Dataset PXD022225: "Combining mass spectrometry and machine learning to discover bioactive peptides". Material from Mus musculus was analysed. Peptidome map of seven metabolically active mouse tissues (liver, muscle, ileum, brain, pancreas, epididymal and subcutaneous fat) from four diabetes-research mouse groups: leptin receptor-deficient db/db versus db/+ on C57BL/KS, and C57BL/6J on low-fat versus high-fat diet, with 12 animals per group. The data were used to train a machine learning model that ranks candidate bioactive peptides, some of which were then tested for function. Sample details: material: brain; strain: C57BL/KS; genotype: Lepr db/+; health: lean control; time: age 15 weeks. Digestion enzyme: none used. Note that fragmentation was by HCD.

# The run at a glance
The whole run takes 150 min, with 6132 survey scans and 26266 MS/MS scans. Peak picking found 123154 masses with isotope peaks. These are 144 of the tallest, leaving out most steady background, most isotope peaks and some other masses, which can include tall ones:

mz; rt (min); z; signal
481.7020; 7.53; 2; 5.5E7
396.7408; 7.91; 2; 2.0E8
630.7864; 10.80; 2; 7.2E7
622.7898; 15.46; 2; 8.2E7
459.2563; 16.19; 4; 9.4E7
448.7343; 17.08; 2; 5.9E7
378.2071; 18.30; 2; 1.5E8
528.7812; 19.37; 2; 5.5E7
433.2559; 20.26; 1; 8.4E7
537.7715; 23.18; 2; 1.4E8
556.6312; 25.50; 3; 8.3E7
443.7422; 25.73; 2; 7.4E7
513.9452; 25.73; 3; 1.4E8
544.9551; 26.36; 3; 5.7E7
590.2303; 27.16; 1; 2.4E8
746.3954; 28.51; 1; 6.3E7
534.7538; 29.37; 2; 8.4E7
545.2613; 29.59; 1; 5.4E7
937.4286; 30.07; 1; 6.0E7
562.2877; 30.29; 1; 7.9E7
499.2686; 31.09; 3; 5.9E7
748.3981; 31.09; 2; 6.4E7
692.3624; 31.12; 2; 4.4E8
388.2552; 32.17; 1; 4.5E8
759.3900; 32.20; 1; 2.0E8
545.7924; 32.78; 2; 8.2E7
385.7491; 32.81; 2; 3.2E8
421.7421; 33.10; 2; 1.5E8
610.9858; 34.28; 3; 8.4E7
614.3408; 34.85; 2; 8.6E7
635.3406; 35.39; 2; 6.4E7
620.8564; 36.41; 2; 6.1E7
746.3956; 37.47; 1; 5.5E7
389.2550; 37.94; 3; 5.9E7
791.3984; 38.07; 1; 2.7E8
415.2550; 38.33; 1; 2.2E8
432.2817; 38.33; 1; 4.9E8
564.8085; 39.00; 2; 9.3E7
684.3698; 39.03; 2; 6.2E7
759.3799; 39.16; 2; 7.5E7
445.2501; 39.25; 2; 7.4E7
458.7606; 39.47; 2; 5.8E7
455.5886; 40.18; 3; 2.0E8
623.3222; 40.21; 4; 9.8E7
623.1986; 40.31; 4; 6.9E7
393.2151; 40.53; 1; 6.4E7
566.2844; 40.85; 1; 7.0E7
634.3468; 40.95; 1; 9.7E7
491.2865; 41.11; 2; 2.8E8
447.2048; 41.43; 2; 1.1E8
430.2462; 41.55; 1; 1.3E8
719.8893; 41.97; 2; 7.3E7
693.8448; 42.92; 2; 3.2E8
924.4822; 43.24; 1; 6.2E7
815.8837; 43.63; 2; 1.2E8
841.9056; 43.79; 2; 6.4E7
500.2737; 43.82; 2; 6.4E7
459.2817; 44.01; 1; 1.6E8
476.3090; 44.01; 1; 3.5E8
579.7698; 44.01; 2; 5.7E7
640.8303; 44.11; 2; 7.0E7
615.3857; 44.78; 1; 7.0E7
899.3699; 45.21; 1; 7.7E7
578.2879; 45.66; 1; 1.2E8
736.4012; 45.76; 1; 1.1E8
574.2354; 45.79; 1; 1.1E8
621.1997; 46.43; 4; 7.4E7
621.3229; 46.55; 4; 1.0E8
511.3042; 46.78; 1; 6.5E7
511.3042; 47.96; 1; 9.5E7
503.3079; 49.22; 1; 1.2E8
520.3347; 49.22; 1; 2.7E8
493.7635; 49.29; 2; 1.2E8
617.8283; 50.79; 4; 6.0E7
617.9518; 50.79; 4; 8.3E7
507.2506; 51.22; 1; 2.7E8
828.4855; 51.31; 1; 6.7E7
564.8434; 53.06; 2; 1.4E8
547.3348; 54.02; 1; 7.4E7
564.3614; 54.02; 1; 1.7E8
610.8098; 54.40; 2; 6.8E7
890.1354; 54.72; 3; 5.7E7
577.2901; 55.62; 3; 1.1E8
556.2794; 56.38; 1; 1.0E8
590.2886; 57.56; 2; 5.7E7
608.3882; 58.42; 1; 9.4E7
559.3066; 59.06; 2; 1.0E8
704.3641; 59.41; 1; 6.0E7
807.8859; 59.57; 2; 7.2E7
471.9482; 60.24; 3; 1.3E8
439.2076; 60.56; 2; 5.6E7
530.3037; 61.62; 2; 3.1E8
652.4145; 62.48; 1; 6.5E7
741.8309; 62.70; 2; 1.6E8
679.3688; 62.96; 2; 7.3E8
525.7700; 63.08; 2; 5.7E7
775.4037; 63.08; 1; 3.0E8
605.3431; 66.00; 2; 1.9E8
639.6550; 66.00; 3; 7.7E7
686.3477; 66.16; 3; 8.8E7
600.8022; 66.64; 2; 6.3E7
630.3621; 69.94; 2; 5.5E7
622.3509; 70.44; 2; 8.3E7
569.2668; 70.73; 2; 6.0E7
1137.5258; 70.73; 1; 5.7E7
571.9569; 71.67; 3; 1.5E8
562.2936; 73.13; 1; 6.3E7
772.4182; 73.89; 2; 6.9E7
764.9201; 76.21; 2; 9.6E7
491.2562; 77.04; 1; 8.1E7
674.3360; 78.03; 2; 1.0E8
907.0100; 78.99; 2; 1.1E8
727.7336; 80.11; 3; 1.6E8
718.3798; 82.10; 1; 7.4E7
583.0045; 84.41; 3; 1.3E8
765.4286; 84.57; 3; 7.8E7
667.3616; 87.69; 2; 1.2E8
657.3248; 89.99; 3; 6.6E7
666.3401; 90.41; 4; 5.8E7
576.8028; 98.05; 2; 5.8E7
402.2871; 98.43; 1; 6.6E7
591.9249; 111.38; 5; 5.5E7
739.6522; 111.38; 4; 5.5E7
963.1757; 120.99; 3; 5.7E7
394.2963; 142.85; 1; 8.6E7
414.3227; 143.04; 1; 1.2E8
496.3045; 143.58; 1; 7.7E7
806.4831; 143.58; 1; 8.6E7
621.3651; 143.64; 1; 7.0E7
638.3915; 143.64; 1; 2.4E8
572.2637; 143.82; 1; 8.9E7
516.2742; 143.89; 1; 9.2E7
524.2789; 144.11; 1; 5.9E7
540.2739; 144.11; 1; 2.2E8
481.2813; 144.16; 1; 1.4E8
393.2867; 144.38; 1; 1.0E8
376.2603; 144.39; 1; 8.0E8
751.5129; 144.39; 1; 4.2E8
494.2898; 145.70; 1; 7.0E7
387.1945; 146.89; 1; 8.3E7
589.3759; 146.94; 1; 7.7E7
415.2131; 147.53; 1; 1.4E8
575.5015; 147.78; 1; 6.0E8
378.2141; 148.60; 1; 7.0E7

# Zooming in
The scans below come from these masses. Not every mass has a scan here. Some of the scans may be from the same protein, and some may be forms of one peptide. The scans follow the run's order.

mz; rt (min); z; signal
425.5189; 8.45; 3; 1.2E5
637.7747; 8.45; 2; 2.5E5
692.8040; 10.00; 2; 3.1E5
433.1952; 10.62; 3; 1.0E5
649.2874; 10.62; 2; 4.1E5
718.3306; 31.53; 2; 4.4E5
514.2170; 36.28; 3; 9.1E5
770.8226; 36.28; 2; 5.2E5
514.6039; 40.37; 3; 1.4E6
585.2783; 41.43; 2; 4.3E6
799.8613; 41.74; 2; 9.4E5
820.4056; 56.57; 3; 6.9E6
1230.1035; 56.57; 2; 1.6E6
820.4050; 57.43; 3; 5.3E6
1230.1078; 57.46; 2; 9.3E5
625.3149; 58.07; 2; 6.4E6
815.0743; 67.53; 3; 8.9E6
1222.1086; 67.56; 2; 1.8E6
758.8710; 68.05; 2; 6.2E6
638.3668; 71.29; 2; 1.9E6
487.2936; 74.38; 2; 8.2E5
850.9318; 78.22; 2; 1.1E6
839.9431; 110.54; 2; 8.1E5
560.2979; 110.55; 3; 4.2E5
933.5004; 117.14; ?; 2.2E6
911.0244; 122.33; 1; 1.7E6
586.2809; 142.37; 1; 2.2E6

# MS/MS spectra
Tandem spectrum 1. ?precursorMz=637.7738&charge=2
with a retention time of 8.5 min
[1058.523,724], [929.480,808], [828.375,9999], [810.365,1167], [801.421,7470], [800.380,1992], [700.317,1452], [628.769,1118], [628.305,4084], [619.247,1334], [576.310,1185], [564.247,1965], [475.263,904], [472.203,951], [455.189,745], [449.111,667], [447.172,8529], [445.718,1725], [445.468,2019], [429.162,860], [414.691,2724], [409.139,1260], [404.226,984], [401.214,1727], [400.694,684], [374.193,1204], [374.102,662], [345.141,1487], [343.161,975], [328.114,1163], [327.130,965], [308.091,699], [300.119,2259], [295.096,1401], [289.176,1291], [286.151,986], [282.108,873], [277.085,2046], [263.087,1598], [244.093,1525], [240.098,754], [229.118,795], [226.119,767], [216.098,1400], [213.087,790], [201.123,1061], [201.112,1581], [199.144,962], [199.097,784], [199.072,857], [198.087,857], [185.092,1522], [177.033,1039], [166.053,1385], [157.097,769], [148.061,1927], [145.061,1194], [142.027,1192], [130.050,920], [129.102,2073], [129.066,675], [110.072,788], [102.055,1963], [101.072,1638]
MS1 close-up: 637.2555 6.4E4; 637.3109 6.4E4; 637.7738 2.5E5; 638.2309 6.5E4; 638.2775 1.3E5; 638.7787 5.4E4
Fragment ions: 148.061 [y1 +E]; 263.087 [y2 +D]; 447.172 [y4 +PS]; 286.151 [b2 +ER]; 700.317 [b6]; 828.375 [b7 +Q]; 414.691 [b7++]; 564.247 [b10++ +PSD]; 130.050 [y1-H2O]; 429.162 [y4-H2O]; 810.365 [b7-H2O]; 102.055 [a1]; 800.380 [a7]; 628.769 [p-H2O++]; 282.108 [internal PSD-H2O]; 300.119 [internal PSD]; 101.072 [imm(Q)]; 110.072 [imm(H)]
Candidates, best first: {"ERHGGYQPSDE": 0.99}
Protein: Creatine kinase B-type (Ckb, Q04447)

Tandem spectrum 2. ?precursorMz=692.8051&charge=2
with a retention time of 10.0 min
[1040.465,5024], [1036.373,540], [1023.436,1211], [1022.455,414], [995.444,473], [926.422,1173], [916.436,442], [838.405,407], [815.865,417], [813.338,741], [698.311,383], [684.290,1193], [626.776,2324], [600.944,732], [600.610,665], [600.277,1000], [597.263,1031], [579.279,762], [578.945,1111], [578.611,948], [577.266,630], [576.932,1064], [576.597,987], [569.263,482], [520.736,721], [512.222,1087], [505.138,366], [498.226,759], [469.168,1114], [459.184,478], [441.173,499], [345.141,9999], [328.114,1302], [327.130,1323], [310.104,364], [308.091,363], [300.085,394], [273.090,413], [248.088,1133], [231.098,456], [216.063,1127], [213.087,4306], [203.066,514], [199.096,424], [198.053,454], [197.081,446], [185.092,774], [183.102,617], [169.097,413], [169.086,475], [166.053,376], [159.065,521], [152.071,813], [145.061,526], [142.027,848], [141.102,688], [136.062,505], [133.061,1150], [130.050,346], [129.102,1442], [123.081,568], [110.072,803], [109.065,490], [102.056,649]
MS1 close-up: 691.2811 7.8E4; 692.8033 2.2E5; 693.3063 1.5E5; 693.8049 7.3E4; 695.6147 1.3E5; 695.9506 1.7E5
Fragment ions: 133.061 [y1 +N]; 248.088 [y2 +D]; 345.141 [y3 +P]; 459.184 [y4 +N]; 916.436 [y8]; 203.066 [b2 +SD]; 469.168 [b4 +EH]; 597.263 [b5 +K]; 698.311 [b6 +T]; 813.338 [b7 +D]; 926.422 [b8 +L]; 1040.465 [b9 +N]; 520.736 [b9++]; 569.263 [b10++ +P]; 626.776 [b11++ +D]; 327.130 [y3-H2O]; 328.114 [y3-NH3]; 441.173 [y4-H2O]; 1022.455 [b9-H2O]; 1023.436 [b9-NH3]; 512.222 [b9-NH3++]; 684.290 [p-NH3++]; 185.092 [internal PD-CO]; 213.087 [internal PD]; 102.056 [imm(E)]; 110.072 [imm(H)]
Candidates, best first: {"SDEHKTDLNPDN": 0.99}
Protein: Creatine kinase B-type (Ckb, Q04447)

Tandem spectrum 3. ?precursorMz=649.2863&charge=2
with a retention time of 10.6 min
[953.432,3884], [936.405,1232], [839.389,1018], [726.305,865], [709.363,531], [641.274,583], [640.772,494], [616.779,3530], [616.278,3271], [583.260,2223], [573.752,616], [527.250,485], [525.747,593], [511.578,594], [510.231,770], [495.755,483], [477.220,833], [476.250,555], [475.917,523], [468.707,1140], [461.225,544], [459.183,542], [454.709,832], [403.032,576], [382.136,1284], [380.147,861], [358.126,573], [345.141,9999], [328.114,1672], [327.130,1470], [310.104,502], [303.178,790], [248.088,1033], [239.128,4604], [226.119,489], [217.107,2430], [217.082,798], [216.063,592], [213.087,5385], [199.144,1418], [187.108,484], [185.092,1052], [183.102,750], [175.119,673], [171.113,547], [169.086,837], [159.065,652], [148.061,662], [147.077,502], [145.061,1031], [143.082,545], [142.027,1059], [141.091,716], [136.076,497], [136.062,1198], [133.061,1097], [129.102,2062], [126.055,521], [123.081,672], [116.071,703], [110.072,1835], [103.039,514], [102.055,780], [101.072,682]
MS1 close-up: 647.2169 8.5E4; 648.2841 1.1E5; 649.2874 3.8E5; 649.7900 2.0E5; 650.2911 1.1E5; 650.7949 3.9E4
Compared with scan 2, this peptide measures about 87.04 Da lighter. Recurring here: scan 2's y1, y2, y3 and y4. Shifted by that mass: that scan's b4 to 382.136 (b3 here), b5 to 510.231 (b4 here), b7 to 726.305 (b6 here), b8 to 839.389 (b7 here), b9 to 953.432 (b8 here).
Fragment ions: 133.061 [y1 +N]; 248.088 [y2 +D]; 345.141 [y3 +P]; 459.183 [y4 +N]; 527.250 [y9++]; 382.136 [b3 +DEH]; 510.231 [b4 +K]; 726.305 [b6 +TD]; 839.389 [b7 +L]; 953.432 [b8 +N]; 477.220 [b8++]; 525.747 [b9++ +P]; 583.260 [b10++ +D]; 327.130 [y3-H2O]; 328.114 [y3-NH3]; 936.405 [b8-NH3]; 468.707 [b8-NH3++]; 217.082 [a2]; 640.772 [p-NH3++]; 185.092 [internal PD-CO]; 213.087 [internal PD]; 102.055 [imm(E)]; 110.072 [imm(H)]; 641.274 [p-NH3++ isotope]
Candidates, best first: {"DEHKTDLNPDN": 0.99}
Protein: Creatine kinase B-type (Ckb, Q04447)

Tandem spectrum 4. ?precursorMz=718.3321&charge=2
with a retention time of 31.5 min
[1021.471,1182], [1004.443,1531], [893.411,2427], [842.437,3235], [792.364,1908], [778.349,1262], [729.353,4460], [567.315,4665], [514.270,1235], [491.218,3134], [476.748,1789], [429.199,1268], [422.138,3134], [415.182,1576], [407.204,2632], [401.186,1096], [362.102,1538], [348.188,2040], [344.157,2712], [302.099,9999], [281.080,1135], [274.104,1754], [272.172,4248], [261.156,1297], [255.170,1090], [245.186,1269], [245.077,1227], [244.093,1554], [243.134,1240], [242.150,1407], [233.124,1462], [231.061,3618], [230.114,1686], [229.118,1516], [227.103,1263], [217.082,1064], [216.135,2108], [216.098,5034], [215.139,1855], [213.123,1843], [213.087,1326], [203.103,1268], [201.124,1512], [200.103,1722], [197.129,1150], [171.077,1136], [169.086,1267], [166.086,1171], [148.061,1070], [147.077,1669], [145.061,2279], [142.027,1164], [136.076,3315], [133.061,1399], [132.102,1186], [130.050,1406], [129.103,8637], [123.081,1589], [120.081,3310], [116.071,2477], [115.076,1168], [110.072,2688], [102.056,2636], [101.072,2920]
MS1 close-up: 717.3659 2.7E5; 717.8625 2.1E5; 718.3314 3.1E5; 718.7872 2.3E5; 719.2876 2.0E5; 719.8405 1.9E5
Fragment ions: 116.071 [y1 +P]; 407.204 [y4 +PGH]; 792.364 [y8]; 893.411 [y9 +T]; 1021.471 [y10 +Q]; 231.061 [b2 +DD]; 302.099 [b3 +A]; 415.182 [b4 +I]; 1004.443 [y10-NH3]; 274.104 [a3]; 101.072 [imm(Q)]; 110.072 [imm(H)]
Candidates, best first: {"DDAIQTGVDNPGHP": 0.98}
Protein: Creatine kinase B-type (Ckb, Q04447)

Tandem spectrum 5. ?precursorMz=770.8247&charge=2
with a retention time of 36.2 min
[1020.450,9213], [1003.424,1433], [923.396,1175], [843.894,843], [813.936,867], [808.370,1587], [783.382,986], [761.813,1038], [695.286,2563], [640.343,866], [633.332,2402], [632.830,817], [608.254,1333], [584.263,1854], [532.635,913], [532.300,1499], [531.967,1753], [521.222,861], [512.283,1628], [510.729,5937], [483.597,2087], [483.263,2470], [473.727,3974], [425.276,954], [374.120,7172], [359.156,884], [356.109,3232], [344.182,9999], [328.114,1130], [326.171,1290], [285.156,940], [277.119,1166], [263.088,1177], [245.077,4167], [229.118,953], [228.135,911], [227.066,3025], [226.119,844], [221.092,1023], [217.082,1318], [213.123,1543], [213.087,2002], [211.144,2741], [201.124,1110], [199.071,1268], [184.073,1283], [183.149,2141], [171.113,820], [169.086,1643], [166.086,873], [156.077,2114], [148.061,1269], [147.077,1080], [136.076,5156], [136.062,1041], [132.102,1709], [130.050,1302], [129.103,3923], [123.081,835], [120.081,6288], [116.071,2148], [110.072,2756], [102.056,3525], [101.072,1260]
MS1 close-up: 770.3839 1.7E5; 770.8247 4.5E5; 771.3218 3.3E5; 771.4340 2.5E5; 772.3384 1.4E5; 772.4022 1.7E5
Fragment ions: 156.077 [y1 +H]; 521.222 [y4 +HNN]; 608.254 [y5 +S]; 695.286 [y6 +S]; 808.370 [y7 +L]; 923.396 [y8 +D]; 1020.450 [y9 +P]; 510.729 [y9++]; 584.263 [y10++ +F]; 245.077 [b2 +ED]; 374.120 [b3 +E]; 1003.424 [y9-NH3]; 227.066 [b2-H2O]; 356.109 [b3-H2O]; 102.056 [a1]; 217.082 [a2]; 761.813 [p-H2O++]; 201.124 [internal LS]; 213.087 [internal PD]; 229.118 [internal DL]; 277.119 [internal EF]; 326.171 [internal PDL]; 110.072 [imm(H)]; 120.081 [imm(F)]
Candidates, best first: {"EDEFPDLSSHNNH": 0.99}
Protein: Creatine kinase B-type (Ckb, Q04447)

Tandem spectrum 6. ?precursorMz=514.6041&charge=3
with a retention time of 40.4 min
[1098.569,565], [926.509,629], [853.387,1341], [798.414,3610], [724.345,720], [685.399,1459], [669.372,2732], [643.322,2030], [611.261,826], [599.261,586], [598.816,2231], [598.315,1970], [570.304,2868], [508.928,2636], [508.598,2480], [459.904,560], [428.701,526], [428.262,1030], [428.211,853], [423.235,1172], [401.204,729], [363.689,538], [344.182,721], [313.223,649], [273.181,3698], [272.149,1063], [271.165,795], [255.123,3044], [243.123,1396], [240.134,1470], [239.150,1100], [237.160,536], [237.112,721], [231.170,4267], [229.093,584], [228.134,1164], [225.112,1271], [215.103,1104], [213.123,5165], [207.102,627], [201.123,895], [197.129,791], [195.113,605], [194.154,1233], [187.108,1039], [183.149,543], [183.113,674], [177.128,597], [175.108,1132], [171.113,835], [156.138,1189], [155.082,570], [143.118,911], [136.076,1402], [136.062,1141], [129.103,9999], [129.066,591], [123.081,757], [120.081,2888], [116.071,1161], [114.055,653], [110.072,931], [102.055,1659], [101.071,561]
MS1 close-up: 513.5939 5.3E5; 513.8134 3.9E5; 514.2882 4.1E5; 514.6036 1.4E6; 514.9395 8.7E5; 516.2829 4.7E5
Fragment ions: 423.235 [y3 +TRF]; 570.304 [y4 +F]; 669.372 [y5 +V]; 798.414 [y6 +E]; 926.509 [y7 +K]; 643.322 [y11++]; 239.150 [b2-H2O]; 240.134 [b2-NH3]; 120.081 [b2-H2O++]; 599.261 [b6-NH3]; 363.689 [b7-H2O++]; 428.211 [b8-H2O++]; 428.701 [b8-NH3++]; 101.071 [a1]; 508.598 [p-H2O+++]; 508.928 [p-NH3+++]; 229.093 [internal GGN]; 102.055 [imm(E)]
Candidates, best first: {"QKGGNMKEVFTRF": 0.99}
Protein: Creatine kinase B-type (Ckb, Q04447)

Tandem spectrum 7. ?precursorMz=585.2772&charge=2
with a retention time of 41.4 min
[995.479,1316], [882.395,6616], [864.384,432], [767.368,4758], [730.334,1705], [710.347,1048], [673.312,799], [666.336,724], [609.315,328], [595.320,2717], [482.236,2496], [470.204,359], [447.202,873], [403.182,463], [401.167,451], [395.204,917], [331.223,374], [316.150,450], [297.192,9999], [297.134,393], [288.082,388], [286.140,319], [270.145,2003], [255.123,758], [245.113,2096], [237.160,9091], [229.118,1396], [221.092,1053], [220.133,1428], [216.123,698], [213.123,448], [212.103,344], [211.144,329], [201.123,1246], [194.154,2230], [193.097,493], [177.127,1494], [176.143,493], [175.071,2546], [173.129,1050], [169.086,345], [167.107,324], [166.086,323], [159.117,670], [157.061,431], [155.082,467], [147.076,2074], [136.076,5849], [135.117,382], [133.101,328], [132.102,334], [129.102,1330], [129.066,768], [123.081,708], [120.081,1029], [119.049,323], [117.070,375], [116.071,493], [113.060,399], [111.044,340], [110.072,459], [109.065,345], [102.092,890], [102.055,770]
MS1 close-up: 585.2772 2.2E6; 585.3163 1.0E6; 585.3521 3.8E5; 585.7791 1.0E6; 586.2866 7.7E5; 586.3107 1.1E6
Fragment ions: 395.204 [y3 +GRY]; 482.236 [y4 +S]; 595.320 [y5 +L]; 710.347 [y6 +D]; 767.368 [y7 +G]; 882.395 [y8 +D]; 995.479 [y9 +L]; 175.071 [b2 +SS]; 403.182 [b4 +LD]; 864.384 [y8-H2O]; 157.061 [b2-H2O]; 270.145 [b3-H2O]; 147.076 [a2]; 286.140 [internal LDG]; 288.082 [internal DGD]; 316.150 [internal SLD]; 401.167 [internal LDGD]; 136.076 [imm(Y)]
Candidates, best first: {"SSLDGDLSGRY": 0.99}
Protein: Creatine kinase B-type (Ckb, Q04447)

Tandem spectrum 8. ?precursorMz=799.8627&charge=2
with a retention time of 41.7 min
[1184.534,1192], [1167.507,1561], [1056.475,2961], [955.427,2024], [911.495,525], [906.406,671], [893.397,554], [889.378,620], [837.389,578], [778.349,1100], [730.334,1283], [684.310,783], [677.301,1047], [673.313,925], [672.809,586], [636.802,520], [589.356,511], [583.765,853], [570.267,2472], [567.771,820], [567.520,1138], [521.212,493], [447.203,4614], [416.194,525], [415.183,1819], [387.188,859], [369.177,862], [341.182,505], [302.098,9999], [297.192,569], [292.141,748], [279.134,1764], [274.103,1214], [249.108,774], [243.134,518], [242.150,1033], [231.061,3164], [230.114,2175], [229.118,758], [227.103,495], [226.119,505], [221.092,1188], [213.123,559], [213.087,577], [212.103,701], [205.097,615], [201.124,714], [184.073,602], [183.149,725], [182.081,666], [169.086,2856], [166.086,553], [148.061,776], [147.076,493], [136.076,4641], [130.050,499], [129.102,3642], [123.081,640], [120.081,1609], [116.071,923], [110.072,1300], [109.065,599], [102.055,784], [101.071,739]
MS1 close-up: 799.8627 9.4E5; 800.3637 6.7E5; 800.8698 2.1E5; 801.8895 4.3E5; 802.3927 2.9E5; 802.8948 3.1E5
Against scan 4, this peptide measures about 163.06 Da heavier. Shared peaks include that scan's b2, b3 and b4. Shifted by that mass: that scan's y1 to 279.134 (y2 here), y4 to 570.267 (y5 here), y8 to 955.427 (y9 here), y9 to 1056.475 (y10 here), y10 to 1184.534 (y11 here).
Fragment ions: 182.081 [y1 +Y]; 279.134 [y2 +P]; 416.194 [y3 +H]; 570.267 [y5 +PG]; 684.310 [y6 +N]; 955.427 [y9 +GVD]; 1056.475 [y10 +T]; 1184.534 [y11 +Q]; 231.061 [b2 +DD]; 302.098 [b3 +A]; 415.183 [b4 +I]; 1167.507 [y11-NH3]; 583.765 [y11-H2O++]; 274.103 [a3]; 387.188 [a4]; 212.103 [internal NP]; 230.114 [internal QT]; 242.150 [internal IQ]; 292.141 [internal PGH]; 101.071 [imm(Q)]; 110.072 [imm(H)]; 136.076 [imm(Y)]
Candidates, best first: {"DDAIQTGVDNPGHPY": 0.99}
Protein: Creatine kinase B-type (Ckb, Q04447)

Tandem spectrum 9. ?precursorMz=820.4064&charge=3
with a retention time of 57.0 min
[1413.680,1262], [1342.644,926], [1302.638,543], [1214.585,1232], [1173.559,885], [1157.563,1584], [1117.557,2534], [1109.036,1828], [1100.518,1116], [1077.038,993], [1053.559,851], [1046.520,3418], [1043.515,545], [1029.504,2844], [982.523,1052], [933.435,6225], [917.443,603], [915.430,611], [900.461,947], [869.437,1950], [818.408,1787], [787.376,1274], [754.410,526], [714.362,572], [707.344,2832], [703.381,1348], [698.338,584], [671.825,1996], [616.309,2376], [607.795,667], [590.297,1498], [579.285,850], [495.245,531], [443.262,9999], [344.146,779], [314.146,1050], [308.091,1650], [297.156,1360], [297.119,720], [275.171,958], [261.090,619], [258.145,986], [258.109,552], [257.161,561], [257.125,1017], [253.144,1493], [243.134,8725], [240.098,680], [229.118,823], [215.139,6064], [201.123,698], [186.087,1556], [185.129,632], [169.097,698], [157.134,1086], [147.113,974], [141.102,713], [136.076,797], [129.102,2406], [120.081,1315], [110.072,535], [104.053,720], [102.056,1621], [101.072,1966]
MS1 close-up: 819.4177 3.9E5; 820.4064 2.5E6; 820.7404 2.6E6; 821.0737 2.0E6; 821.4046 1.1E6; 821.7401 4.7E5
Fragment ions: 147.113 [y1 +K]; 275.171 [y2 +Q]; 443.262 [y4 +PA]; 590.297 [y5 +M[Oxidation]]; 703.381 [y6 +L]; 818.408 [y7 +D]; 933.435 [y8 +D]; 1046.520 [y9 +I]; 1117.557 [y10 +A]; 1302.638 [y12 +GQ]; 1043.515 [y18++]; 1109.036 [y19++ +M]; 1173.559 [y20++ +E]; 243.134 [b2 +IE]; 787.376 [b6]; 900.461 [b7 +L]; 1029.504 [b8 +E]; 1157.563 [b9 +Q]; 579.285 [b9++]; 1214.585 [b10 +G]; 607.795 [b10++]; 1342.644 [b11 +Q]; 671.825 [b11++]; 1413.680 [b12 +A]; 707.344 [b12++]; 129.102 [y1-H2O]; 257.161 [y2-H2O]; 258.145 [y2-NH3]; 754.410 [y7-CH4SO]; 869.437 [y8-CH4SO]; 915.430 [y8-H2O]; 982.523 [y9-CH4SO]; 1053.559 [y10-CH4SO]; 1077.038 [y19-CH4SO++]; 698.338 [b12-H2O++]; 215.139 [a2]; 141.102 [internal PA-CO]; 157.134 [internal AI-CO]; 169.097 [internal PA]; 185.129 [internal AI]; 186.087 [internal QG]; 201.123 [internal ID-CO]; 229.118 [internal ID]; 240.098 [internal EQ-H2O]; 257.125 [internal GQA]; 258.109 [internal EQ]; 261.090 [internal EM]; 297.156 [internal PAQ]; 314.146 [internal QGQ]; 344.146 [internal IDD]; 101.072 [imm(Q)]; 102.056 [imm(E)]; 104.053 [imm(M)]
Candidates, best first: {"IEMEQRLEQGQAIDDLM[Oxidation]PAQK": 0.99}
Protein: Creatine kinase B-type (Ckb, Q04447)

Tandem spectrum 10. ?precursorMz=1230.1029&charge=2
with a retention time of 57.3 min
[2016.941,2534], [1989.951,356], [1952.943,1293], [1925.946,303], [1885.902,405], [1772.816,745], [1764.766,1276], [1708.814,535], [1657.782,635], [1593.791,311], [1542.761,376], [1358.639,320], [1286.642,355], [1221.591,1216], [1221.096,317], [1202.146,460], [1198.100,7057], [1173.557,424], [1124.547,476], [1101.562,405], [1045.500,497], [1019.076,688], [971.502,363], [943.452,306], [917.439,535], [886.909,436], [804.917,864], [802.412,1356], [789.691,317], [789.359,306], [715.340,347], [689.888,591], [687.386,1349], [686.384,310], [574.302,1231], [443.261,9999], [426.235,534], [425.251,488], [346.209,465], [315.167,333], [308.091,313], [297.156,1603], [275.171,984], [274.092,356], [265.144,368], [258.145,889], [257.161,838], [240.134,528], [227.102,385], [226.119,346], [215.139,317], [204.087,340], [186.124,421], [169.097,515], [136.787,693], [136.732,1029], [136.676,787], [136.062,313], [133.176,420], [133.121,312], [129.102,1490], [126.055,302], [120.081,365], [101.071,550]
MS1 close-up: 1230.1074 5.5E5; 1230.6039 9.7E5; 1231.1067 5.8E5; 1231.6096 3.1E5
Fragment ions: 275.171 [y2 +QK]; 346.209 [y3 +A]; 443.261 [y4 +P]; 574.302 [y5 +M]; 687.386 [y6 +L]; 802.412 [y7 +D]; 917.439 [y8 +D]; 1101.562 [y10 +AI]; 1286.642 [y12 +GQ]; 1045.500 [b8]; 1173.557 [b9 +Q]; 1358.639 [b11 +GQ]; 715.340 [b12++ +A]; 1542.761 [b13 +I]; 1657.782 [b14 +D]; 1772.816 [b15 +D]; 886.909 [b15++]; 1885.902 [b16 +L]; 943.452 [b16++]; 2016.941 [b17 +M]; 129.102 [y1-H2O]; 257.161 [y2-H2O]; 258.145 [y2-NH3]; 425.251 [y4-H2O]; 426.235 [y4-NH3]; 1593.791 [b14-CH4SO]; 1708.814 [b15-CH4SO]; 1952.943 [b17-CH4SO]; 215.139 [a2]; 1198.100 [p-CH4SO++]; 1221.096 [p-H2O++]; 1221.591 [p-NH3++]; 169.097 [internal PA]; 297.156 [internal PAQ]; 101.071 [imm(Q)]
Candidates, best first: {"IEM[Oxidation]EQRLEQGQAIDDLMPAQK": 0.99}
Protein: Creatine kinase B-type (Ckb, Q04447)

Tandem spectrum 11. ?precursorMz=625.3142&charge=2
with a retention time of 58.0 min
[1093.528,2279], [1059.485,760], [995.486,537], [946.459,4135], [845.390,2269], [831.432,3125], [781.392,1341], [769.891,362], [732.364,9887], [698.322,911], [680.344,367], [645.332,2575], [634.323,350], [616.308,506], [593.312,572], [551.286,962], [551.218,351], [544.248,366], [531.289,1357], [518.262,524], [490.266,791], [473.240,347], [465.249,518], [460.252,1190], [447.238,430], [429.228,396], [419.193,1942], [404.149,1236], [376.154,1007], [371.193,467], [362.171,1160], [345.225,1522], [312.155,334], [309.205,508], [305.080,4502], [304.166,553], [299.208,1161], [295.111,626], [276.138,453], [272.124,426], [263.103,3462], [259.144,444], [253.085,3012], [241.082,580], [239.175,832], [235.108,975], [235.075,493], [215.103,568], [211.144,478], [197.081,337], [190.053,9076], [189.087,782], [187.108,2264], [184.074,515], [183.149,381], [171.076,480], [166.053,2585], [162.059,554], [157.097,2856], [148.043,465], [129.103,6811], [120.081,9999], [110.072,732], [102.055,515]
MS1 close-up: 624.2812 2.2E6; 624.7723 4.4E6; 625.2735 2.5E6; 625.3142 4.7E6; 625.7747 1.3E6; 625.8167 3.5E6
Fragment ions: 345.225 [y3 +RLG]; 460.252 [y4 +D]; 531.289 [y5 +A]; 645.332 [y6 +N]; 732.364 [y7 +S]; 831.432 [y8 +V]; 946.459 [y9 +D]; 1093.528 [y10 +F]; 157.097 [b2 +GV]; 304.166 [b3 +F]; 419.193 [b4 +D]; 518.262 [b5 +V]; 129.103 [a2]; 490.266 [a5]; 616.308 [p-H2O++]; 187.108 [internal VS]; 215.103 [internal DV]; 235.108 [internal FD-CO]; 263.103 [internal FD]; 362.171 [internal VFD]; 120.081 [imm(F)]
Candidates, best first: {"GVFDVSNADRLG": 0.99}
Protein: Creatine kinase B-type (Ckb, Q04447)

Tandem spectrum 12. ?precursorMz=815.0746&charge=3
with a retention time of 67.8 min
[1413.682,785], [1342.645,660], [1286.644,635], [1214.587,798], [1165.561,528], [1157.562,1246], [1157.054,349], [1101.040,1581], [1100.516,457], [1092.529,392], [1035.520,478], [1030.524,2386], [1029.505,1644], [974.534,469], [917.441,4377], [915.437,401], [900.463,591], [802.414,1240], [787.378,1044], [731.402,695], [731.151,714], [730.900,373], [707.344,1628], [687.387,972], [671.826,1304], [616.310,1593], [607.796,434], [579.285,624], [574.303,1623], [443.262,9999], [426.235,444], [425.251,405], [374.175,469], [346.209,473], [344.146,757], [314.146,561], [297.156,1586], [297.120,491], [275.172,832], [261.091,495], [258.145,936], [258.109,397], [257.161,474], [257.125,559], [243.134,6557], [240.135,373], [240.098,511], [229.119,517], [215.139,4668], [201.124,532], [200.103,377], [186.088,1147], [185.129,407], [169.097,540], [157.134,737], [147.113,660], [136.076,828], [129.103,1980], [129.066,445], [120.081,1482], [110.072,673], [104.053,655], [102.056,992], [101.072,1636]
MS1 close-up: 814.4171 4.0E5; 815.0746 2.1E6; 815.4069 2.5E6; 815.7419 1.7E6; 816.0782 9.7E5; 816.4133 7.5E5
Compared with scan 10, this peptide measures about 15.99 Da lighter. The peaks in common include that scan's y2, y3, y4, y5, y6, y7, y8 and y12. Moved by the same mass, divided by the ion's charge: that scan's b8 to 1029.505, b9 to 1157.562, b11 to 1342.645, b12++ to 707.344.
Fragment ions: 147.113 [y1 +K]; 275.172 [y2 +Q]; 346.209 [y3 +A]; 443.262 [y4 +P]; 574.303 [y5 +M]; 687.387 [y6 +L]; 802.414 [y7 +D]; 917.441 [y8 +D]; 1030.524 [y9 +I]; 1286.644 [y12 +GQA]; 1035.520 [y18++]; 1101.040 [y19++ +M]; 1165.561 [y20++ +E]; 243.134 [b2 +IE]; 374.175 [b3 +M]; 787.378 [b6 +EQR]; 900.463 [b7 +L]; 1029.505 [b8 +E]; 1157.562 [b9 +Q]; 579.285 [b9++]; 1214.587 [b10 +G]; 607.796 [b10++]; 1342.645 [b11 +Q]; 671.826 [b11++]; 1413.682 [b12 +A]; 707.344 [b12++]; 129.103 [y1-H2O]; 257.161 [y2-H2O]; 258.145 [y2-NH3]; 425.251 [y4-H2O]; 426.235 [y4-NH3]; 1092.529 [y19-NH3++]; 1157.054 [y20-NH3++]; 215.139 [a2]; 157.134 [internal AI-CO]; 169.097 [internal PA]; 185.129 [internal AI]; 186.088 [internal QG]; 200.103 [internal QA]; 201.124 [internal ID-CO]; 229.119 [internal ID]; 240.098 [internal EQ-H2O]; 257.125 [internal GQA]; 258.109 [internal EQ]; 261.091 [internal EM]; 297.156 [internal PAQ]; 314.146 [internal QGQ]; 344.146 [internal IDD]; 101.072 [imm(Q)]; 102.056 [imm(E)]; 104.053 [imm(M)]
Candidates, best first: {"IEMEQRLEQGQAIDDLMPAQK": 0.99}
Protein: Creatine kinase B-type (Ckb, Q04447)

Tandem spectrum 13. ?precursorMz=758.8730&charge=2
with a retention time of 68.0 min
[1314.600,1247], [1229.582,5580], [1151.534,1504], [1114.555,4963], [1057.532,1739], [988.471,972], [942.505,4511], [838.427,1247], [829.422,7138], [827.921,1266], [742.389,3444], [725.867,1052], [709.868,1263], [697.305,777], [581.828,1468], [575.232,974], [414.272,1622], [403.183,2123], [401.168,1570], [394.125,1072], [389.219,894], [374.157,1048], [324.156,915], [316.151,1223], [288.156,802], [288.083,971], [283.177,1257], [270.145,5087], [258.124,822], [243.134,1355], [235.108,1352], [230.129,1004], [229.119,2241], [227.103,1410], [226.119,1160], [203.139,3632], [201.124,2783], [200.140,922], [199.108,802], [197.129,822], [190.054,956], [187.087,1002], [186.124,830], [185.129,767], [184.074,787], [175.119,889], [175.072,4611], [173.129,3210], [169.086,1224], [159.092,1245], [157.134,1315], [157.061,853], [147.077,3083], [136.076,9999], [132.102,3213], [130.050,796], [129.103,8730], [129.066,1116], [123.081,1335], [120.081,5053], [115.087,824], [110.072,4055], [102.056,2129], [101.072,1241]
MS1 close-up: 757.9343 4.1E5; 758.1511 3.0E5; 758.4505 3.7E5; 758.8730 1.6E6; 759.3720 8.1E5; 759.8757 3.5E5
Against scan 7, this peptide measures about 347.19 Da heavier. The peaks in common include scan 7's b2 and b4. Shifted by that mass: that scan's y3 to 742.389 (y6 here), y4 to 829.422 (y7 here), y5 to 942.505 (y8 here), y6 to 1057.532 (y9 here), y7 to 1114.555 (y10 here).
Fragment ions: 132.102 [y1 +L]; 203.139 [y2 +A]; 742.389 [y6]; 829.422 [y7 +S]; 942.505 [y8 +L]; 1057.532 [y9 +D]; 1114.555 [y10 +G]; 1229.582 [y11 +D]; 175.072 [b2 +SS]; 288.156 [b3 +L]; 403.183 [b4 +D]; 575.232 [b6 +GD]; 988.471 [b10]; 1151.534 [b11 +Y]; 1314.600 [b12 +Y]; 185.129 [y2-H2O]; 157.061 [b2-H2O]; 270.145 [b3-H2O]; 147.077 [a2]; 173.129 [internal SL-CO]; 201.124 [internal SL]; 229.119 [internal LD]; 235.108 [internal YA]; 288.083 [internal DGD]; 316.151 [internal SLD]; 401.168 [internal LDGD]; 136.076 [imm(Y)]
Candidates, best first: {"SSLDGDLSGRYYAL": 0.99}
Protein: Creatine kinase B-type (Ckb, Q04447)

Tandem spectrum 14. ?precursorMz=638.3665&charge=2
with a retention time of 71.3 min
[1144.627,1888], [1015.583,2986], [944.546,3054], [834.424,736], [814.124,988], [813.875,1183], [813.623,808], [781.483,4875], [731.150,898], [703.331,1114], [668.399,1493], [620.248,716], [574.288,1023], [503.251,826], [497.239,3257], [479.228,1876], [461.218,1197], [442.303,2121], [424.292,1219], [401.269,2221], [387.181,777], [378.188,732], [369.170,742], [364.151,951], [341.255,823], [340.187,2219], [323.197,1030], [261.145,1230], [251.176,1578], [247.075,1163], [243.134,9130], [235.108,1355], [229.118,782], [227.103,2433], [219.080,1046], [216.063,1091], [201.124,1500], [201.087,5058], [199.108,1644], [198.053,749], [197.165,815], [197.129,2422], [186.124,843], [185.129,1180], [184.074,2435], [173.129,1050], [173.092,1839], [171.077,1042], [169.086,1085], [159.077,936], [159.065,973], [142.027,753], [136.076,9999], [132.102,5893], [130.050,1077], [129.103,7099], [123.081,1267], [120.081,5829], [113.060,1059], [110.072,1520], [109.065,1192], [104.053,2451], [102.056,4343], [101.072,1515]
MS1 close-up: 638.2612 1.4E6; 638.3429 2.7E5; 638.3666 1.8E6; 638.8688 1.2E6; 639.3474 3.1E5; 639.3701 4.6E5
Fragment ions: 132.102 [y1 +L]; 261.145 [y2 +E]; 834.424 [y7]; 341.255 [b3 +KVL]; 442.303 [b4 +T]; 668.399 [b6 +PE]; 781.483 [b7 +L]; 944.546 [b8 +Y]; 1015.583 [b9 +A]; 1144.627 [b10 +E]; 243.134 [y2-H2O]; 424.292 [b4-H2O]; 340.187 [internal PEL]; 364.151 [internal YAE]; 503.251 [internal PELY]; 574.288 [internal PELYA]; 703.331 [internal PELYAE]; 102.056 [imm(E)]; 136.076 [imm(Y)]
Candidates, best first: {"KVLTPELYAEL": 0.99}
Protein: Creatine kinase B-type (Ckb, Q04447)

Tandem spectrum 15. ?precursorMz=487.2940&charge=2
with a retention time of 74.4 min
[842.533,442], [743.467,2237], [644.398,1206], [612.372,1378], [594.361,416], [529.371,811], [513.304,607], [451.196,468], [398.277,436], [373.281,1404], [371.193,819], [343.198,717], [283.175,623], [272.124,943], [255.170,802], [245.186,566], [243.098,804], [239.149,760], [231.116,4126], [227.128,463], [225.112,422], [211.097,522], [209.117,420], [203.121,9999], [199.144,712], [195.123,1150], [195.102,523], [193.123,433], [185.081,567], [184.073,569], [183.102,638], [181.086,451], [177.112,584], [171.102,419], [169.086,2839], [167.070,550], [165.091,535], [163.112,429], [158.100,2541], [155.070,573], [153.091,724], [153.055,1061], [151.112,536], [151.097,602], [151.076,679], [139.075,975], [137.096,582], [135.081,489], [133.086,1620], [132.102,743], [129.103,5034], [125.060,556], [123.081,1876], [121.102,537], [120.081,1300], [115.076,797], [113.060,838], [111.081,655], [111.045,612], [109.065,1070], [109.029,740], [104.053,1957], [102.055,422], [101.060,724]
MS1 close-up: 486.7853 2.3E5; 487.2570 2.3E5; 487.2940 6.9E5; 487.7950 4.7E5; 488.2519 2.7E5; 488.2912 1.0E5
Fragment ions: 132.102 [y1 +L]; 245.186 [y2 +L]; 373.281 [y3 +K]; 529.371 [y5 +GV]; 644.398 [y6 +D]; 743.467 [y7 +V]; 842.533 [y8 +V]; 231.116 [b2 +MV]; 203.121 [a2]; 272.124 [internal VDG]; 371.193 [internal VVDG]; 398.277 [internal GVKL]; 104.053 [imm(M)]
Candidates, best first: {"MVVDGVKLL": 0.99}
Protein: Creatine kinase B-type (Ckb, Q04447)

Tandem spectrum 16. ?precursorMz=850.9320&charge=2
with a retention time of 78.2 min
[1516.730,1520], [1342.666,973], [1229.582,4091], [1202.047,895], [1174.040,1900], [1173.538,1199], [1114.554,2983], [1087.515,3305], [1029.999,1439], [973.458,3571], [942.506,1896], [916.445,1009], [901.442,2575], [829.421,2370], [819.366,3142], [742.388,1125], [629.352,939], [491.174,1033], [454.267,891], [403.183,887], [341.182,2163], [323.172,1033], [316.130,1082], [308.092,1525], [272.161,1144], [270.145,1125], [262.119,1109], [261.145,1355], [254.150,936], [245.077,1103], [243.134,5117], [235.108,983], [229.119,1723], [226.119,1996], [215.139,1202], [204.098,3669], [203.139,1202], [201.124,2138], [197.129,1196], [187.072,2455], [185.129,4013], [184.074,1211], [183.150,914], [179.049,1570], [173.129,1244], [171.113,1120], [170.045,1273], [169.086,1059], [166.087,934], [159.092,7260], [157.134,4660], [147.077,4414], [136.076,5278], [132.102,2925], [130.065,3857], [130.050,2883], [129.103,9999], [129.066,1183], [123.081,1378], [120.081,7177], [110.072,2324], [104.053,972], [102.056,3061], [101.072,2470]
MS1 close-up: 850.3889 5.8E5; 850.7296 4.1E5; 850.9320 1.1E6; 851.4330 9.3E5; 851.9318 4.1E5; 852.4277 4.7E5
Compared with scan 13, this peptide measures about 184.12 Da heavier. The peaks in common include that scan's y1, y2, y6, y7, y8, y10 and y11.
Fragment ions: 132.102 [y1 +L]; 203.139 [y2 +A]; 742.388 [y6]; 829.421 [y7 +S]; 942.506 [y8 +L]; 1114.554 [y10 +GD]; 1229.582 [y11 +D]; 1342.666 [y12 +L]; 1516.730 [y14 +SS]; 185.129 [b2 +AL]; 272.161 [b3 +S]; 254.150 [b3-H2O]; 341.182 [b4-H2O]; 454.267 [b5-H2O]; 157.134 [a2]; 403.183 [internal SSLD]; 136.076 [imm(Y)]
Candidates, best first: {"ALSSLDGDLSGRYYAL": 0.99}
Protein: Creatine kinase B-type (Ckb, Q04447)

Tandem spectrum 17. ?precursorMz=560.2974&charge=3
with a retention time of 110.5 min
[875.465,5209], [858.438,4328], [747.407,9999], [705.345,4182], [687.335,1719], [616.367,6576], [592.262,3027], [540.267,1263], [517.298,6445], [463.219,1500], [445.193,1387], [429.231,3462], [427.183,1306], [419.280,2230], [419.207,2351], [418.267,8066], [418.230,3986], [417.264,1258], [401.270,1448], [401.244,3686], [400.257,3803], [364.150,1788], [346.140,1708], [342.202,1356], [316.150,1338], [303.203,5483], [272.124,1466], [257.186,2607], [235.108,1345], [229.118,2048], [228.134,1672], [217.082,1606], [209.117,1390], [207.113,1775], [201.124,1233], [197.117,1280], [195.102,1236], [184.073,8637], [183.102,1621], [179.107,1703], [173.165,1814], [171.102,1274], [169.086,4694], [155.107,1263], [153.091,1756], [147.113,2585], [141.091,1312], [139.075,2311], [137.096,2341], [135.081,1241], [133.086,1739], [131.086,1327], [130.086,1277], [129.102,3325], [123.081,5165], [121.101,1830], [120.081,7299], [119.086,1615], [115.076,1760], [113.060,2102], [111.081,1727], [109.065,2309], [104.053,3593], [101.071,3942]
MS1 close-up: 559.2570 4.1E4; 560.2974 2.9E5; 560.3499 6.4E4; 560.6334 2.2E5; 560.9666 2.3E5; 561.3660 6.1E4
Fragment ions: 147.113 [y1 +K]; 303.203 [y3 +GV]; 418.230 [y4 +D]; 517.298 [y5 +V]; 616.367 [y6 +V]; 747.407 [y7 +M]; 875.465 [y8 +Q]; 235.108 [b2 +FS]; 364.150 [b3 +E]; 463.219 [b4 +V]; 592.262 [b5 +E]; 705.345 [b6 +L]; 129.102 [y1-H2O]; 130.086 [y1-NH3]; 858.438 [y8-NH3]; 429.231 [y8-H2O++]; 346.140 [b3-H2O]; 687.335 [b6-H2O]; 207.113 [a2]; 201.124 [internal EV-CO]; 217.082 [internal SE]; 228.134 [internal VQ]; 229.118 [internal EV]; 272.124 [internal VDG]; 316.150 [internal SEV]; 342.202 [internal VEL]; 445.193 [internal SEVE]; 101.071 [imm(Q)]; 104.053 [imm(M)]; 120.081 [imm(F)]
Candidates, best first: {"FSEVELVQMVVDGVK": 0.99}
Protein: Creatine kinase B-type (Ckb, Q04447)

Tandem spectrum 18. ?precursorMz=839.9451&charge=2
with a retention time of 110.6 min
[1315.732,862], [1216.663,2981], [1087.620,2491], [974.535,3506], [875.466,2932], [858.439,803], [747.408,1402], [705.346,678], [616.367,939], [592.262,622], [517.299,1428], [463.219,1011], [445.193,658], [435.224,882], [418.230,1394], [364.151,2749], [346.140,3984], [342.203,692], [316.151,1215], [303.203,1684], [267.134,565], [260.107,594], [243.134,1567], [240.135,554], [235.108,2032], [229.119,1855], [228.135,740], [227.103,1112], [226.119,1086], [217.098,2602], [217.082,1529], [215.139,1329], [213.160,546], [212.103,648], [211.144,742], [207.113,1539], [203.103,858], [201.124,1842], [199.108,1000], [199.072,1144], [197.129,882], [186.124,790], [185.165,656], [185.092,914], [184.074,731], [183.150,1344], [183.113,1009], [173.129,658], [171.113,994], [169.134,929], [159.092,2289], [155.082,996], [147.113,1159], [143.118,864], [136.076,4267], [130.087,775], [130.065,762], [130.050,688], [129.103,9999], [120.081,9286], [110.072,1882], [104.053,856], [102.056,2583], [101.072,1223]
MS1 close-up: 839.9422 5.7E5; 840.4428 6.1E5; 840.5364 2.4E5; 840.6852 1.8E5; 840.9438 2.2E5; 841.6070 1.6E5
The same neutral mass as scan 17, at another charge and at about the same time. Shared peaks include that scan's b6, y1, y3, y4, y5, y6, y7 and y8.
Fragment ions: 147.113 [y1 +K]; 303.203 [y3 +GV]; 418.230 [y4 +D]; 517.299 [y5 +V]; 616.367 [y6 +V]; 747.408 [y7 +M]; 875.466 [y8 +Q]; 974.535 [y9 +V]; 1087.620 [y10 +L]; 1216.663 [y11 +E]; 1315.732 [y12 +V]; 235.108 [b2 +FS]; 364.151 [b3 +E]; 463.219 [b4 +V]; 592.262 [b5 +E]; 705.346 [b6 +L]; 129.103 [y1-H2O]; 130.087 [y1-NH3]; 858.439 [y8-NH3]; 217.098 [b2-H2O]; 346.140 [b3-H2O]; 207.113 [a2]; 435.224 [a4]; 185.165 [internal LV-CO]; 199.072 [internal SE-H2O]; 201.124 [internal EV-CO]; 213.160 [internal LV]; 215.139 [internal EL-CO]; 217.082 [internal SE]; 228.135 [internal VQ]; 229.119 [internal EV]; 243.134 [internal EL]; 260.107 [internal QM]; 316.151 [internal SEV]; 342.203 [internal VEL]; 445.193 [internal SEVE]; 101.072 [imm(Q)]; 102.056 [imm(E)]; 104.053 [imm(M)]; 120.081 [imm(F)]
Candidates, best first: {"FSEVELVQMVVDGVK": 0.99}
Protein: Creatine kinase B-type (Ckb, Q04447)

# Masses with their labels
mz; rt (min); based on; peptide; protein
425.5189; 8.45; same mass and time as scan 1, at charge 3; ERHGGYQPSDE; Ckb
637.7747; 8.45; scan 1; ERHGGYQPSDE; Ckb
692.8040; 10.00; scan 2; SDEHKTDLNPDN; Ckb
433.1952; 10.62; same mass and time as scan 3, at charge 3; DEHKTDLNPDN; Ckb
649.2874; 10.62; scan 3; DEHKTDLNPDN; Ckb
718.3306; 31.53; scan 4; DDAIQTGVDNPGHP; Ckb
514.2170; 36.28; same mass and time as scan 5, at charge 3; EDEFPDLSSHNNH; Ckb
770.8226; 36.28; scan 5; EDEFPDLSSHNNH; Ckb
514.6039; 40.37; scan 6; QKGGNMKEVFTRF; Ckb
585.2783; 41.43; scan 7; SSLDGDLSGRY; Ckb
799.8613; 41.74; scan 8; DDAIQTGVDNPGHPY; Ckb
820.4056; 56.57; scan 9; IEMEQRLEQGQAIDDLM[Oxidation]PAQK; Ckb
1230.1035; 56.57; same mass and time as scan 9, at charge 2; IEMEQRLEQGQAIDDLM[Oxidation]PAQK; Ckb
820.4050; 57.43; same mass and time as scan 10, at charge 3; IEM[Oxidation]EQRLEQGQAIDDLMPAQK; Ckb
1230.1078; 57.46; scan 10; IEM[Oxidation]EQRLEQGQAIDDLMPAQK; Ckb
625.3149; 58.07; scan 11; GVFDVSNADRLG; Ckb
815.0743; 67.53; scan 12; IEMEQRLEQGQAIDDLMPAQK; Ckb
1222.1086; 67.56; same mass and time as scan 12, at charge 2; IEMEQRLEQGQAIDDLMPAQK; Ckb
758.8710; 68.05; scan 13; SSLDGDLSGRYYAL; Ckb
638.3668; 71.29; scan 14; KVLTPELYAEL; Ckb
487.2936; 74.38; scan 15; MVVDGVKLL; Ckb
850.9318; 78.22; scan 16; ALSSLDGDLSGRYYAL; Ckb
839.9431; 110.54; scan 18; FSEVELVQMVVDGVK; Ckb
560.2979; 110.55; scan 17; FSEVELVQMVVDGVK; Ckb
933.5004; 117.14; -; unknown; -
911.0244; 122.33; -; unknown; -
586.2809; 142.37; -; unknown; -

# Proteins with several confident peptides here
- Scans 1, 2, 3, 4, 5, 6, 7, 8, 9, 10, 11, 12, 13, 14, 15, 16, 17 and 18: 15 peptides of Creatine kinase B-type (Ckb, Q04447). These scans cover residues 17-29, 32-42, 54-68, 95-114, 161-176, 241-253 and 332-381 of its 381 residues.